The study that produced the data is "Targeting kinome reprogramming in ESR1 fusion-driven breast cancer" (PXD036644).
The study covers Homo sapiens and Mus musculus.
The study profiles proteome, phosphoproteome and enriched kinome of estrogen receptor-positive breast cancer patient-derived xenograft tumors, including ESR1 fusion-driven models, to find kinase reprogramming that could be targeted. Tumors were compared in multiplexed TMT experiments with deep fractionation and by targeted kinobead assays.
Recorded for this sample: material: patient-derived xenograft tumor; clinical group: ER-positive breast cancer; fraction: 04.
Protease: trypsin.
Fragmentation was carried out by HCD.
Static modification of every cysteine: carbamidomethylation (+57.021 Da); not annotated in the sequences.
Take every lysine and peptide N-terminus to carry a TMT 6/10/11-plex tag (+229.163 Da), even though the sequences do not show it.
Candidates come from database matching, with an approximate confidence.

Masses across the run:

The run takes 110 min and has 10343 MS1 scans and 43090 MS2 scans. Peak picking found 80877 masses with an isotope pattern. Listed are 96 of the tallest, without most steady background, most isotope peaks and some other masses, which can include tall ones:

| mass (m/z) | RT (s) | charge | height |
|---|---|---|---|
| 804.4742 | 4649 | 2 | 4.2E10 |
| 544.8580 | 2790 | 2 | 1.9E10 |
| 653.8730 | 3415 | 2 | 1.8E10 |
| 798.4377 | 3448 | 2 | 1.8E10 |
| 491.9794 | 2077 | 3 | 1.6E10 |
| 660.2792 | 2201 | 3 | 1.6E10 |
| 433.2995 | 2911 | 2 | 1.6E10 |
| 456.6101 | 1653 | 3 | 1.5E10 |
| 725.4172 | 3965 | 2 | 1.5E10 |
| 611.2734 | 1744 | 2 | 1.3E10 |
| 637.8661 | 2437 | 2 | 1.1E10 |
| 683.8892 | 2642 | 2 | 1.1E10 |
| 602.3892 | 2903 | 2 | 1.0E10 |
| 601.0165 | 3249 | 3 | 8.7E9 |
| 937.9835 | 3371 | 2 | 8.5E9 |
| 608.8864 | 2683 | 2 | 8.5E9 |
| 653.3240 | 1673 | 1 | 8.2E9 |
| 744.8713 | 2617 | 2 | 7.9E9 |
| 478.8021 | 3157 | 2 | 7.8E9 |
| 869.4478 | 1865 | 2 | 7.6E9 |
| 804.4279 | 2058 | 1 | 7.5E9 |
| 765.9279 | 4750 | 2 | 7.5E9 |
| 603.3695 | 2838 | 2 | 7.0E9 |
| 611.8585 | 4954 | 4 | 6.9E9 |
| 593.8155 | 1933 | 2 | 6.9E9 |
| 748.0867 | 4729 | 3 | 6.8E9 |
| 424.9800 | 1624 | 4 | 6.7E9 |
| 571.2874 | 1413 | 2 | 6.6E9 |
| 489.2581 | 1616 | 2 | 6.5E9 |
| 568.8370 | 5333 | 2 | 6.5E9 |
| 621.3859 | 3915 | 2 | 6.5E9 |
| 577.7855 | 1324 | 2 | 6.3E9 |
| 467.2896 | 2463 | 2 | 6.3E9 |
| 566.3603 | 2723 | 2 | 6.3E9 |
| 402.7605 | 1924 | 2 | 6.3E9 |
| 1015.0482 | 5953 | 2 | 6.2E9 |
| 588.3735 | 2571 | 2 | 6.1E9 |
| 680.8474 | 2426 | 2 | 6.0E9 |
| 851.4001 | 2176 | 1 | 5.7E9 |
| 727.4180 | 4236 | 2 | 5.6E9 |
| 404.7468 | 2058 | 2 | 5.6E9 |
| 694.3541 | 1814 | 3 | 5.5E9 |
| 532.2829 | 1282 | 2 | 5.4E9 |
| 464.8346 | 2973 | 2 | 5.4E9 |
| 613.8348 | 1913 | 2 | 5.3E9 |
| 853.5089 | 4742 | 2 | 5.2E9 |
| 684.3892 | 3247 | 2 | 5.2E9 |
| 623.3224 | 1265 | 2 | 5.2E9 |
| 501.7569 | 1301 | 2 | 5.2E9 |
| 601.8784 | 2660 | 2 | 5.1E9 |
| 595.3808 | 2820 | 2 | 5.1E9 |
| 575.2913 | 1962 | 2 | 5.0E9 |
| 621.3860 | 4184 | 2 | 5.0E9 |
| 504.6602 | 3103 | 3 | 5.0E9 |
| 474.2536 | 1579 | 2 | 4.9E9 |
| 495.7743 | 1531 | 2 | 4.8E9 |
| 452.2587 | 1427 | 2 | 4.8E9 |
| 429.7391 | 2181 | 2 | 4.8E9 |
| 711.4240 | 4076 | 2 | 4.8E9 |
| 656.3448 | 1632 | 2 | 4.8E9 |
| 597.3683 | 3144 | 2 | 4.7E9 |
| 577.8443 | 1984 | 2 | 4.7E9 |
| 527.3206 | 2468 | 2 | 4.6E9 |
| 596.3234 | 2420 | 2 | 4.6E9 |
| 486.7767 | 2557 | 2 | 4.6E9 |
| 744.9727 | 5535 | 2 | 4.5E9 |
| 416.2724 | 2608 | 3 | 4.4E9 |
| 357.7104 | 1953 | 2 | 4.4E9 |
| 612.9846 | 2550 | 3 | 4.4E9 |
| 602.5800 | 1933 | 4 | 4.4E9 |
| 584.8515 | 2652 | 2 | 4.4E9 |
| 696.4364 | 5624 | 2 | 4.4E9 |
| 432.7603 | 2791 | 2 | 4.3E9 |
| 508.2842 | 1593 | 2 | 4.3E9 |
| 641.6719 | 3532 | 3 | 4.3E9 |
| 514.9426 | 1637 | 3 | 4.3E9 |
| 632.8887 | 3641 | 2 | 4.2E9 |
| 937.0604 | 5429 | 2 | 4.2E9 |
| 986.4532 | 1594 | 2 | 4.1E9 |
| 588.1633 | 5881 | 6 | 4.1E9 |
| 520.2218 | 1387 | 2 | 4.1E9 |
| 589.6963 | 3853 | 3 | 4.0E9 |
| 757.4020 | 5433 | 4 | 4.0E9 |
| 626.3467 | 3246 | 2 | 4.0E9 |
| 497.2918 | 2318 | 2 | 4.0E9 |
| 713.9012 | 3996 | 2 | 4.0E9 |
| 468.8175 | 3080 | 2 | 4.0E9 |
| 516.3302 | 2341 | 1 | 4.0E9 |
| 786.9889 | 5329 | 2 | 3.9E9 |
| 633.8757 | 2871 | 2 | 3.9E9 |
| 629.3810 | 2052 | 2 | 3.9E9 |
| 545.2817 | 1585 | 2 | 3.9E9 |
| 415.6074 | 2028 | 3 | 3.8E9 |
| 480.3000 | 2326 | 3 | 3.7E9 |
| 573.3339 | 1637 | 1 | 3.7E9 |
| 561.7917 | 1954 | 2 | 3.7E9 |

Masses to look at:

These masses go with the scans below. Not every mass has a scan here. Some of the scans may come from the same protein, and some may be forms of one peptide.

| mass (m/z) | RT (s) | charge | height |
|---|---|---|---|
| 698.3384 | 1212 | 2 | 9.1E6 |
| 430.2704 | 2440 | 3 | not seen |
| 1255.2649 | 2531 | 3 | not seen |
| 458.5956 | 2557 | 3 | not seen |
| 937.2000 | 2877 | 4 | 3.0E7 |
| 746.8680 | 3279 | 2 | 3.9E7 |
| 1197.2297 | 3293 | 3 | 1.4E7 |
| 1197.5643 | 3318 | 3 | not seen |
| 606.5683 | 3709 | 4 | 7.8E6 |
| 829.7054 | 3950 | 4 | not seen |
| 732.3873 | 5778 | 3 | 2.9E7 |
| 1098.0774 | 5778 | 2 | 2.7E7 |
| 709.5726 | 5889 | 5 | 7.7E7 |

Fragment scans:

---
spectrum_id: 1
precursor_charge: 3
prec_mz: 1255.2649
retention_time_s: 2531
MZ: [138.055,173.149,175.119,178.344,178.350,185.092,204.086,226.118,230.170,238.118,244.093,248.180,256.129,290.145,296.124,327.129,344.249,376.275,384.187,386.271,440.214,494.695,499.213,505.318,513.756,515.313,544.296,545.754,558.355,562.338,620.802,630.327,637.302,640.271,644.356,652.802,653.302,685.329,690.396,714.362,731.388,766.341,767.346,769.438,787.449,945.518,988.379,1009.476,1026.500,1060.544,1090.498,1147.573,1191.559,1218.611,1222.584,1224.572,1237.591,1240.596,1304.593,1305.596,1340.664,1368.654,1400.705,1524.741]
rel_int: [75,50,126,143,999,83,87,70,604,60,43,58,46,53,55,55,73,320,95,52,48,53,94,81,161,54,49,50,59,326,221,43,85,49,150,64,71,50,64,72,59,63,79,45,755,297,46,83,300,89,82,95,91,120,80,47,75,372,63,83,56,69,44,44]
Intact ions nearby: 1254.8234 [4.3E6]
Proposed peptide: REESPM[Oxidation]DVDQPSPSAQDTQSIASDGTPQGEK via the M+2 peak 75%; alternatively REESP[Oxidation]MDVDQPSPSAQDTQSIASDGTPQGEK via the M+2 peak 20%
Fragment ions under the best match: cleaved tag at 230.170, internal PSA-H2O at 238.118, internal PSA at 256.129, y1 at 376.275, internal PSAQ at 384.187, b1 at 386.271, internal VDQP at 440.214, internal PSAQD at 499.213, y2 at 505.318, b2 at 515.313, b7^2 at 545.754, y3 at 562.338, b3 at 644.356, b9^2 at 652.802, b9^2 13C at 653.302, y4 at 690.396, b4-NH3 at 714.362, b4 at 731.388, y5-H2O at 769.438, y5 at 787.449, y7 at 945.518, b7-CH4SO at 1026.500, y8 at 1060.544, b7 at 1090.498, y9 at 1147.573, y10 at 1218.611, b9-CH4SO at 1240.596, b9 at 1304.593, b9 13C at 1305.596, b10-CH4SO at 1368.654

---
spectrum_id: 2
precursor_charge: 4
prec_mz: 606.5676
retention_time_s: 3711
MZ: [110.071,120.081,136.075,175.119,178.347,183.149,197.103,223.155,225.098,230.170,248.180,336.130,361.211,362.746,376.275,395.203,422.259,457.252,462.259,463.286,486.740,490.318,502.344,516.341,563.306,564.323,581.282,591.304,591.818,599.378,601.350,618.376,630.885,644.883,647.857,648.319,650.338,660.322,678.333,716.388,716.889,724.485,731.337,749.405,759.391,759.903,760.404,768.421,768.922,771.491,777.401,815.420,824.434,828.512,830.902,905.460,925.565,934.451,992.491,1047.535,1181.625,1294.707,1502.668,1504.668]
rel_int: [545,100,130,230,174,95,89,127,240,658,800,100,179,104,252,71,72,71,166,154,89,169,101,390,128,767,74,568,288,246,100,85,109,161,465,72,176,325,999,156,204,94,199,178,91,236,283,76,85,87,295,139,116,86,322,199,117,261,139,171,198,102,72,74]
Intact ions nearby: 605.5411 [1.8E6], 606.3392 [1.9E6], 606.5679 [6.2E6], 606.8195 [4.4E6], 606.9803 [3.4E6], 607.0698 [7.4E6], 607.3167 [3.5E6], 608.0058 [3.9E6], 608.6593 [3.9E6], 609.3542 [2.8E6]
Proposed peptide: not identified

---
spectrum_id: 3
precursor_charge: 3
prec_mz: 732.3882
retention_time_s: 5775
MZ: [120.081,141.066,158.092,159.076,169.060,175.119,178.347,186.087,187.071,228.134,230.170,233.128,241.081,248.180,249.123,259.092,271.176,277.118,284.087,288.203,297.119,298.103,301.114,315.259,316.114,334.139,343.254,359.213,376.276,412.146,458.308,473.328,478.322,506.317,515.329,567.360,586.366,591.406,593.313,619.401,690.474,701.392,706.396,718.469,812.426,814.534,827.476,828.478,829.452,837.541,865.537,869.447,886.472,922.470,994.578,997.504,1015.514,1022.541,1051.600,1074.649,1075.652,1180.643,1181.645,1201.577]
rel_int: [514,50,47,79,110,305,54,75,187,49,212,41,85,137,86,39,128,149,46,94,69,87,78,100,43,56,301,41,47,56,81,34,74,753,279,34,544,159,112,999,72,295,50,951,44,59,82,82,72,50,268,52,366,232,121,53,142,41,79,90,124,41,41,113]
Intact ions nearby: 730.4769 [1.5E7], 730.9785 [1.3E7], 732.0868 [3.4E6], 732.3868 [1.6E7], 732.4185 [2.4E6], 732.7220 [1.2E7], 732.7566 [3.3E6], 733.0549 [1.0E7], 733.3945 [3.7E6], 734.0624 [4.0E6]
Proposed peptide: LYIVFEGEEGQDAGGLLR 99%
Fragment ions: imm. F at 120.081, y1-NH3 at 158.092, internal EG-CO at 159.076, internal EG-H2O at 169.060, y1 at 175.119, internal GQ at 186.087, internal EG at 187.071, internal GGL at 228.134, cleaved tag at 230.170, internal EE-H2O at 241.081, internal FE-CO at 249.123, internal EE at 259.092, y2-NH3 at 271.176, internal FE at 277.118, y2 at 288.203, internal EGE-H2O at 298.103, internal GQD at 301.114, a1 at 315.259, internal EGE at 316.114, internal FEG at 334.139, b1 at 343.254, y4 at 458.308, a2 at 478.322, b2 at 506.317, y5 at 515.329, y6 at 586.366, a3 at 591.406, b3 at 619.401, a4 at 690.474, y7 at 701.392, b4 at 718.469, y8-NH3 at 812.426, y8 at 829.452, a5 at 837.541, b5 at 865.537, y9-NH3 at 869.447, y9 at 886.472, b6 at 994.578, y10-H2O at 997.504, y10 at 1015.514, b7 at 1051.600, b8 at 1180.643, b8 13C at 1181.645, y12 at 1201.577

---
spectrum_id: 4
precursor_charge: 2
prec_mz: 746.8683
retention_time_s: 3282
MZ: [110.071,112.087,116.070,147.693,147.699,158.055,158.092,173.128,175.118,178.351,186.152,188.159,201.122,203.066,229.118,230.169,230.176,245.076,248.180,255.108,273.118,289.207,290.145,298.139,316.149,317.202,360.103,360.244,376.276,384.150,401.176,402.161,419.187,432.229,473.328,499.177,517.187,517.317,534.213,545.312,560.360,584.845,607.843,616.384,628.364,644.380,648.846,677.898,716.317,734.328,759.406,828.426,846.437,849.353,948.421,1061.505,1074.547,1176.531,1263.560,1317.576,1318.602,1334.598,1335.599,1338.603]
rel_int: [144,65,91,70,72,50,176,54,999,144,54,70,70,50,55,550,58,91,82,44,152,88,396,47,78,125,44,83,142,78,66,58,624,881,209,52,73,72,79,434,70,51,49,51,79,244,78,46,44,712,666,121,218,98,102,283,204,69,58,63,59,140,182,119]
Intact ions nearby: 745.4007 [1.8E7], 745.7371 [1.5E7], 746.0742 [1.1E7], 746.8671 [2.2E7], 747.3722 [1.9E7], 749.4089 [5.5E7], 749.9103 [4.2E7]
Proposed peptide: SDIVDSLDEDR 99%
Fragment ions: imm. R-NH3 at 112.087, y1-NH3 at 158.092, internal SL-CO at 173.128, y1 at 175.118, internal SL at 201.122, internal DS at 203.066, internal DI at 229.118, cleaved tag at 230.169, internal DE at 245.076, y2-NH3 at 273.118, a1 at 289.207, y2 at 290.145, internal DSL-H2O at 298.139, internal DSL at 316.149, b1 at 317.202, internal DED at 360.103, y3-H2O at 401.176, y3-NH3 at 402.161, y3 at 419.187, b2 at 432.229, y4-NH3 at 517.187, a3 at 517.317, y4 at 534.213, b3 at 545.312, a4 at 616.384, b4 at 644.380, y6-H2O at 716.317, y6 at 734.328, b5 at 759.406, b6-H2O at 828.426, b6 at 846.437, y7 at 849.353, y8 at 948.421, y9 at 1061.505, b8 at 1074.547, y10 at 1176.531

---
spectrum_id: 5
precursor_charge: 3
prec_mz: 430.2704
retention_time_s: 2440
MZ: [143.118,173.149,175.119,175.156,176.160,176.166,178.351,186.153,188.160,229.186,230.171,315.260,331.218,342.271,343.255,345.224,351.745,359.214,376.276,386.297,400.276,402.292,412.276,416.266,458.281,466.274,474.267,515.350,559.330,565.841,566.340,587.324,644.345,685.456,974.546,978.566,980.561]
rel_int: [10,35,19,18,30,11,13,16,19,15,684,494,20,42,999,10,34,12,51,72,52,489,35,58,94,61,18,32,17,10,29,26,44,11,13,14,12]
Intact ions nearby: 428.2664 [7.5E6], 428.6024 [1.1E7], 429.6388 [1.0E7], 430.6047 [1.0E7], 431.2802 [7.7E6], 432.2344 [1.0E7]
Proposed peptide: LDEGLRK 95%
Fragment ions: cleaved tag at 230.171, a1 at 315.260, b1 at 343.255, y4^2 at 351.745, y1 at 376.276, y5^2 at 416.266, b2 at 458.281, y2-NH3 at 515.350, a3 at 559.330, b3 at 587.324, b4 at 644.345, y4-NH3 at 685.456

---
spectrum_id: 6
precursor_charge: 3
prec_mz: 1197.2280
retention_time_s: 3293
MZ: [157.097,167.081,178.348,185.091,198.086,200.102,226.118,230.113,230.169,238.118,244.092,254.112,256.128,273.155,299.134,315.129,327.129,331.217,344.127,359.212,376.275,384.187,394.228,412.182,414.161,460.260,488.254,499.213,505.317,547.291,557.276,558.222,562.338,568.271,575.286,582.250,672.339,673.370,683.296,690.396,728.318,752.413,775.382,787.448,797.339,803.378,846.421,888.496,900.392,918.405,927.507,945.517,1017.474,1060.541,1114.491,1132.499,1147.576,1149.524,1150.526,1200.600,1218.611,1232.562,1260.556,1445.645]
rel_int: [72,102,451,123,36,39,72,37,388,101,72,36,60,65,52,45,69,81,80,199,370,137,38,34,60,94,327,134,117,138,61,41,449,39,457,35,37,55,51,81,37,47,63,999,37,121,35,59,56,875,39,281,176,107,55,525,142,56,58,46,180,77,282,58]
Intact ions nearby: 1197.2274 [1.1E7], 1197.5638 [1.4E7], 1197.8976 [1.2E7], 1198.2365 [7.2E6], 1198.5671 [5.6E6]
Proposed peptide: EESPMDVDQPSPSAQDTQSIASDGTPQGEK 99%
Fragment ions: internal SP-CO at 157.097, internal SP-H2O at 167.081, internal SP at 185.091, internal AQ at 200.102, internal QP at 226.118, internal TQ at 230.113, cleaved tag at 230.169, internal PSA-H2O at 238.118, internal DQ at 244.092, internal PSA at 256.128, internal AQD at 315.129, a1 at 331.217, internal PMD at 344.127, b1 at 359.212, y1 at 376.275, internal PSAQ at 384.187, y5^2 at 394.228, internal PQGE at 412.182, a2 at 460.260, b2 at 488.254, internal PSAQD at 499.213, y2 at 505.317, a3 at 547.291, b3-H2O at 557.276, internal PMDVD at 558.222, y3 at 562.338, internal PSPSAQ at 568.271, b3 at 575.286, b4 at 672.339, y4-NH3 at 673.370, y4 at 690.396, a5 at 775.382, y5 at 787.448, b5 at 803.378, y6 at 888.496, b6-H2O at 900.392, b6 at 918.405, y7-H2O at 927.507, y7 at 945.517, b7 at 1017.474, y8 at 1060.541, b8-H2O at 1114.491, b8 at 1132.499, y9 at 1147.576, y10-H2O at 1200.600, y10 at 1218.611, a9 at 1232.562, b9 at 1260.556

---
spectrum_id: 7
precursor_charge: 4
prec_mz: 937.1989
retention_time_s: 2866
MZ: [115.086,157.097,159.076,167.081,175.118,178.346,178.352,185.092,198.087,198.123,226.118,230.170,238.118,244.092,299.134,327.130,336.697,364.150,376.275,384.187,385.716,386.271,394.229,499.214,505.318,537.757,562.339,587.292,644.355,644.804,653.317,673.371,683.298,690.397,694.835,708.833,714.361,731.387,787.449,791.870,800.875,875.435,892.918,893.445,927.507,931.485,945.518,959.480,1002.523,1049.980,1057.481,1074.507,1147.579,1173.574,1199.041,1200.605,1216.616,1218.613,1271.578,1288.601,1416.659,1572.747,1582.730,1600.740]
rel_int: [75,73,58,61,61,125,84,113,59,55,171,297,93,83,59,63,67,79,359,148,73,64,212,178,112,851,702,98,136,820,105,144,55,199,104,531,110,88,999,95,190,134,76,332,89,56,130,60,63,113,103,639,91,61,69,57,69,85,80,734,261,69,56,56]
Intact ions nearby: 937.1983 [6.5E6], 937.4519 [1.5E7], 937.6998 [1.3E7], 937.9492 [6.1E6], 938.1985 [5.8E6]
Relative to scan 6, the neutral mass is about 156.10 Da heavier. The peaks in common include scan 6's y2, y3, y4, y5, y5^2, y7, y9 and y10. Shifted by that mass: scan 6's b2 to 644.355 (b3 here), b3 to 731.387 (b4 here), b5 to 959.480 (b6 here), b6 to 1074.507 (b7 here), b7 to 1173.574 (b8 here).
Proposed peptide: REESPMDVDQPSPSAQDTQSIASDGTPQGEK 99%
Fragment ions: internal SP-CO at 157.097, internal SA at 159.076, internal SP-H2O at 167.081, internal SP at 185.092, internal QP-CO at 198.123, internal QP at 226.118, cleaved tag at 230.170, internal DQ at 244.092, y4-H2O^2 at 336.697, y1 at 376.275, internal PSAQ at 384.187, y5-NH3^2 at 385.716, b1 at 386.271, y5^2 at 394.229, internal PSAQD at 499.214, y2 at 505.318, b7^2 at 537.757, y3 at 562.339, b8^2 at 587.292, b3 at 644.355, b9^2 at 644.804, y4-NH3 at 673.371, y4 at 690.397, b10^2 at 708.833, b4-NH3 at 714.361, b4 at 731.387, y5 at 787.449, b12-H2O^2 at 791.870, b12^2 at 800.875, b14^2 at 892.918, y7-H2O at 927.507, a6 at 931.485, y7 at 945.518, b6 at 959.480, b17^2 at 1049.980, b7-NH3 at 1057.481, b7 at 1074.507, y9 at 1147.579, b8 at 1173.574, b20-H2O^2 at 1199.041, y10-H2O at 1200.605, y10 at 1218.613, b9-NH3 at 1271.578, b9 at 1288.601, b10 at 1416.659, a12 at 1572.747, b12-H2O at 1582.730, b12 at 1600.740

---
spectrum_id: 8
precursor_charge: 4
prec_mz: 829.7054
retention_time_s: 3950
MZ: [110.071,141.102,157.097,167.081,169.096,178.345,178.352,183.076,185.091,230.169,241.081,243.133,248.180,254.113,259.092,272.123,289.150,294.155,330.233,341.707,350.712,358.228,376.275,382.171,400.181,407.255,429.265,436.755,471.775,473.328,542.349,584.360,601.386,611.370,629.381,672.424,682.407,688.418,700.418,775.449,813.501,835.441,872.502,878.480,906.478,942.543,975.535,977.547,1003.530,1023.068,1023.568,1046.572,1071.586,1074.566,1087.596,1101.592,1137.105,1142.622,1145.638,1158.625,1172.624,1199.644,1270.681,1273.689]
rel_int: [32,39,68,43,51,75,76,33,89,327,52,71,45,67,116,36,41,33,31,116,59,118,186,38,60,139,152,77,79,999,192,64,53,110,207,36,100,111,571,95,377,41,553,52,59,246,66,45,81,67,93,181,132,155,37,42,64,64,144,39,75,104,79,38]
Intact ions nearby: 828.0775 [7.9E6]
Proposed peptide: QALSALEEAGAPAPGRPSPATAAVPSSQPK via the M+1 peak 99%
Fragment ions: internal AP-CO at 141.102, internal PS-CO at 157.097, internal PS-H2O at 167.081, internal AP at 169.096, internal PS at 185.091, cleaved tag at 230.169, internal EE-H2O at 241.081, internal LE at 243.133, internal PSS-H2O at 254.113, internal EE at 259.092, internal PSS at 272.123, a1 at 330.233, b1 at 358.228, y1 at 376.275, internal PSSQ at 400.181, b2 at 429.265, y6^2 at 436.755, y2 at 473.328, b3 at 542.349, y3-NH3 at 584.360, y3 at 601.386, b4-H2O at 611.370, b4 at 629.381, a5 at 672.424, b5-H2O at 682.407, y4 at 688.418, b5 at 700.418, y5 at 775.449, b6 at 813.501, y6 at 872.502, b7 at 942.543, y19^2 at 1023.068, y19^2 13C at 1023.568, b8 at 1071.586, b21^2 at 1101.592, b22^2 at 1137.105, b9 at 1142.622, b23^2 at 1172.624, b10 at 1199.644, b11 at 1270.681

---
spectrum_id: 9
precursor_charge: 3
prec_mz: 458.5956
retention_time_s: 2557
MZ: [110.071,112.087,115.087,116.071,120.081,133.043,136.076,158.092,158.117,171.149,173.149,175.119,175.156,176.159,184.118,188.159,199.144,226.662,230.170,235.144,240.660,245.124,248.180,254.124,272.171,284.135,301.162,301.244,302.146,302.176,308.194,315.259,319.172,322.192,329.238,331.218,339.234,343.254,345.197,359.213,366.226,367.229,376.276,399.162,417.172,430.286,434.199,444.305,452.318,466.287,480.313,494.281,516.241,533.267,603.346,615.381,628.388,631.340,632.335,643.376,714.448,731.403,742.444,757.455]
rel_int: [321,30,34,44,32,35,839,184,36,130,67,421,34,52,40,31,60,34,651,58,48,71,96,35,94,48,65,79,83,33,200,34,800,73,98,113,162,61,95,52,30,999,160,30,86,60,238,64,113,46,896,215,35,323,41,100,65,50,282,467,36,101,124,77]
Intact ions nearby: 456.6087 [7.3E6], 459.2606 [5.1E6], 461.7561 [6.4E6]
Proposed peptide: HLYVVVDGSR 99%
Fragment ions: imm. H at 110.071, imm. R-NH3 at 112.087, imm. Y at 136.076, y1-NH3 at 158.092, internal VV-CO at 171.149, y1 at 175.119, b1^2 at 184.118, internal VV at 199.144, cleaved tag at 230.170, b2^2 at 240.660, y2-NH3 at 245.124, y3-H2O at 301.162, y3-NH3 at 302.146, y3 at 319.172, b3^2 at 322.192, a1 at 339.234, b1 at 367.229, y4-NH3 at 417.172, y4 at 434.199, a2 at 452.318, b2 at 480.313, y5-NH3 at 516.241, y5 at 533.267, a3 at 615.381, y6 at 632.335, b3 at 643.376, a4 at 714.448, y7 at 731.403, b4 at 742.444

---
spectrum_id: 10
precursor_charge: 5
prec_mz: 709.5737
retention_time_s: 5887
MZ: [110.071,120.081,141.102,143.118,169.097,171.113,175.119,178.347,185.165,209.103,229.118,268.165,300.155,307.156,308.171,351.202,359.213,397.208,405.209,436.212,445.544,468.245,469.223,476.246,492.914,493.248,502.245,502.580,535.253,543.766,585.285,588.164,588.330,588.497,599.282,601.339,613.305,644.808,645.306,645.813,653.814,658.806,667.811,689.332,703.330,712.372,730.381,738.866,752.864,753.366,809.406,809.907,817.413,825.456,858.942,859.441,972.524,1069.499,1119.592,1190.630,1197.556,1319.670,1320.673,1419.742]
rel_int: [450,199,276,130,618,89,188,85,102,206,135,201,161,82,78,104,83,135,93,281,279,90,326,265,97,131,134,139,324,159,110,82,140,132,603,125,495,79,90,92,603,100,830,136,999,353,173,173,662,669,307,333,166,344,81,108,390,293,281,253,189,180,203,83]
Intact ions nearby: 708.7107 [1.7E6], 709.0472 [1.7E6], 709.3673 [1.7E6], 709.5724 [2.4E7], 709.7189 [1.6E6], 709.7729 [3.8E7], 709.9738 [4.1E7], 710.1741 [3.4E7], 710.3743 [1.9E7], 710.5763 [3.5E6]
Proposed peptide: ELEESHDQHAVLVLQPAVEAFFLVHATER 99%
Fragment ions: imm. H at 110.071, imm. F at 120.081, internal PA-CO at 141.102, internal AV-CO at 143.118, internal PA at 169.097, internal AV at 171.113, y1 at 175.119, internal HA at 209.103, internal VE at 229.118, internal PAV at 268.165, internal AVE at 300.155, y5^2 at 307.156, internal HAV at 308.171, b1 at 359.213, internal PAVE at 397.208, y3 at 405.209, b9^3 at 445.544, internal PAVEA at 468.245, b10^3 at 469.223, y4 at 476.246, b11^3 at 502.245, b11^3 13C at 502.580, b7^2 at 535.253, b8^2 at 599.282, b3 at 601.339, y5 at 613.305, b9-H2O^2 at 658.806, b9^2 at 667.811, b10^2 at 703.330, y6 at 712.372, b4 at 730.381, b11^2 at 752.864, b11^2 13C at 753.366, b12^2 at 809.406, b12^2 13C at 809.907, b5 at 817.413, y7 at 825.456, b13^2 at 858.942, b13^2 13C at 859.441, y8 at 972.524, b7 at 1069.499, y9 at 1119.592, y10 at 1190.630, b8 at 1197.556, y11 at 1319.670, y11 13C at 1320.673

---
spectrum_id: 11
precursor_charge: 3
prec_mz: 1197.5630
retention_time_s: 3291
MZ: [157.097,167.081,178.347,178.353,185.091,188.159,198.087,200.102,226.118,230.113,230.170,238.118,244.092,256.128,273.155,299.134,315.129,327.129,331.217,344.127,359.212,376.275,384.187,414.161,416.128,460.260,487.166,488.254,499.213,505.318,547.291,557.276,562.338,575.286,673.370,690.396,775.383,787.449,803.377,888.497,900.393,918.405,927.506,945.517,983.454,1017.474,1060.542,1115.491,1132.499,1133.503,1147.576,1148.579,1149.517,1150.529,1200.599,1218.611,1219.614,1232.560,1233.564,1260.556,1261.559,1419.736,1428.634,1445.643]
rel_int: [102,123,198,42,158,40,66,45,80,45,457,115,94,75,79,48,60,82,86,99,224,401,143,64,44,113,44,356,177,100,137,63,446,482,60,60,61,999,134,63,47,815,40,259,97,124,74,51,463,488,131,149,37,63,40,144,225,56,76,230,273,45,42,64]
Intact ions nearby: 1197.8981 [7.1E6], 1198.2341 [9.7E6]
Proposed peptide: EESPMDVDQPSPSAQDTQSIASDGTPQGEK via the M+1 peak 90%
Fragment ions: internal SP-CO at 157.097, internal SP-H2O at 167.081, internal SP at 185.091, internal AQ at 200.102, internal QP at 226.118, internal TQ at 230.113, cleaved tag at 230.170, internal PSA-H2O at 238.118, internal DQ at 244.092, internal PSA at 256.128, internal AQD at 315.129, a1 at 331.217, internal PMD at 344.127, b1 at 359.212, y1 at 376.275, internal PSAQ at 384.187, a2 at 460.260, b2 at 488.254, internal PSAQD at 499.213, y2 at 505.318, a3 at 547.291, b3-H2O at 557.276, y3 at 562.338, b3 at 575.286, y4-NH3 at 673.370, y4 at 690.396, a5 at 775.383, y5 at 787.449, b5 at 803.377, y6 at 888.497, b6-H2O at 900.393, b6 at 918.405, y7-H2O at 927.506, y7 at 945.517, b7 at 1017.474, y8 at 1060.542, b8 at 1132.499, b8 13C at 1133.503, y9 at 1147.576, y9 13C at 1148.579, y10-H2O at 1200.599, y10 at 1218.611, y10 13C at 1219.614, a9 at 1232.560, a9 13C at 1233.564, b9 at 1260.556, b9 13C at 1261.559

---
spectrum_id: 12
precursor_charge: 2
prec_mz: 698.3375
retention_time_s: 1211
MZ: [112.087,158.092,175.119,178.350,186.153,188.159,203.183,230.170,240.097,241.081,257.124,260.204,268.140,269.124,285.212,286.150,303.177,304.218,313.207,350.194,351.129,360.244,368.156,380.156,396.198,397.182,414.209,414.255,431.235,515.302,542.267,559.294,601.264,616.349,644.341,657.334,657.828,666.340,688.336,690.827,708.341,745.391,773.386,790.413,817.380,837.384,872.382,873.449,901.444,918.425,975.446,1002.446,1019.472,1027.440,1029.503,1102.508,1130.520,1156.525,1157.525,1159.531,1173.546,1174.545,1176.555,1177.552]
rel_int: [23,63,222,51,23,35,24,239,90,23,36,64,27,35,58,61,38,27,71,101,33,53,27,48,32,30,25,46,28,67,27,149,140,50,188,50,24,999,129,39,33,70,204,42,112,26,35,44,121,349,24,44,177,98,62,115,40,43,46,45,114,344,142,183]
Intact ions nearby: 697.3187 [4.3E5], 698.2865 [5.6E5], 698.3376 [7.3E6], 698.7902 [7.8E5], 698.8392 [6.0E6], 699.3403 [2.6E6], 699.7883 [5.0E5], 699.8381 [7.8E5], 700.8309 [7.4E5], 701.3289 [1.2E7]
Proposed peptide: M[Oxidation]TTEEQQQR 99%
Fragment ions: imm. R-NH3 at 112.087, y1-NH3 at 158.092, y1 at 175.119, cleaved tag at 230.170, y2-NH3 at 286.150, y2 at 303.177, y3-NH3 at 414.209, b2-CH4SO at 414.255, y3 at 431.235, b3-CH4SO at 515.302, y4-NH3 at 542.267, y4 at 559.294, b4-CH4SO at 644.341, prec-CH4SO^2 at 666.340, y5 at 688.336, b4 at 708.341, b5-CH4SO at 773.386, y6 at 817.380, b5 at 837.384, b6-CH4SO at 901.444, y7 at 918.425, y8-NH3 at 1002.446, y8 at 1019.472, b7-CH4SO at 1029.503

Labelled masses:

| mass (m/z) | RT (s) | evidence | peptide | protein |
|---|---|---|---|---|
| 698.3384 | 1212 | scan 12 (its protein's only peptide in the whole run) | M[Oxidation]TTEEQQQR | IRF2BP1 (rests on one peptide) |
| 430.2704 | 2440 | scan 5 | LDEGLRK | HUWE1 |
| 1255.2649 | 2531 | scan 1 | REESPM[Oxidation]DVDQPSPSAQDTQSIASDGTPQGEK via the M+2 peak (site uncertain) | HUWE1 |
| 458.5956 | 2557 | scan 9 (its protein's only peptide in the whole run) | HLYVVVDGSR | GTF2H2C (or a close relative) (rests on one peptide) |
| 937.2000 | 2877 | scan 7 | REESPMDVDQPSPSAQDTQSIASDGTPQGEK | HUWE1 |
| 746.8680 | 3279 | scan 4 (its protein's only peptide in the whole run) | SDIVDSLDEDR | MICALL2 (rests on one peptide) |
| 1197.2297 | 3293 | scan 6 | EESPMDVDQPSPSAQDTQSIASDGTPQGEK | HUWE1 |
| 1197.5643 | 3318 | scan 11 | EESPMDVDQPSPSAQDTQSIASDGTPQGEK via the M+1 peak | HUWE1 |
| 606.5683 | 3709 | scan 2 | unassigned | - |
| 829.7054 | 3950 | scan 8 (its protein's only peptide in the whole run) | QALSALEEAGAPAPGRPSPATAAVPSSQPK via the M+1 peak | MICALL2 (rests on one peptide) |
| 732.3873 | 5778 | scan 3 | LYIVFEGEEGQDAGGLLR | HUWE1 |
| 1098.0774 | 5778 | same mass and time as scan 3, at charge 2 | LYIVFEGEEGQDAGGLLR | HUWE1 |
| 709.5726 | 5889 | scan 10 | ELEESHDQHAVLVLQPAVEAFFLVHATER | HUWE1 |

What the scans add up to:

- Scans 1, 3, 5, 6, 7, 10 and 11: 5 peptides of E3 ubiquitin-protein ligase HUWE1 (HUWE1, Q7Z6Z7, Homo sapiens). These scans cover residues 3805-3835, 3866-3894, 4008-4014 and 4046-4063 of its 4374 residues.
- Scans 4 and 8: 2 peptides of MICAL-like protein 2 (MICALL2, Q8IY33, Homo sapiens). These scans cover residues 458-487 and 852-862 of its 904 residues.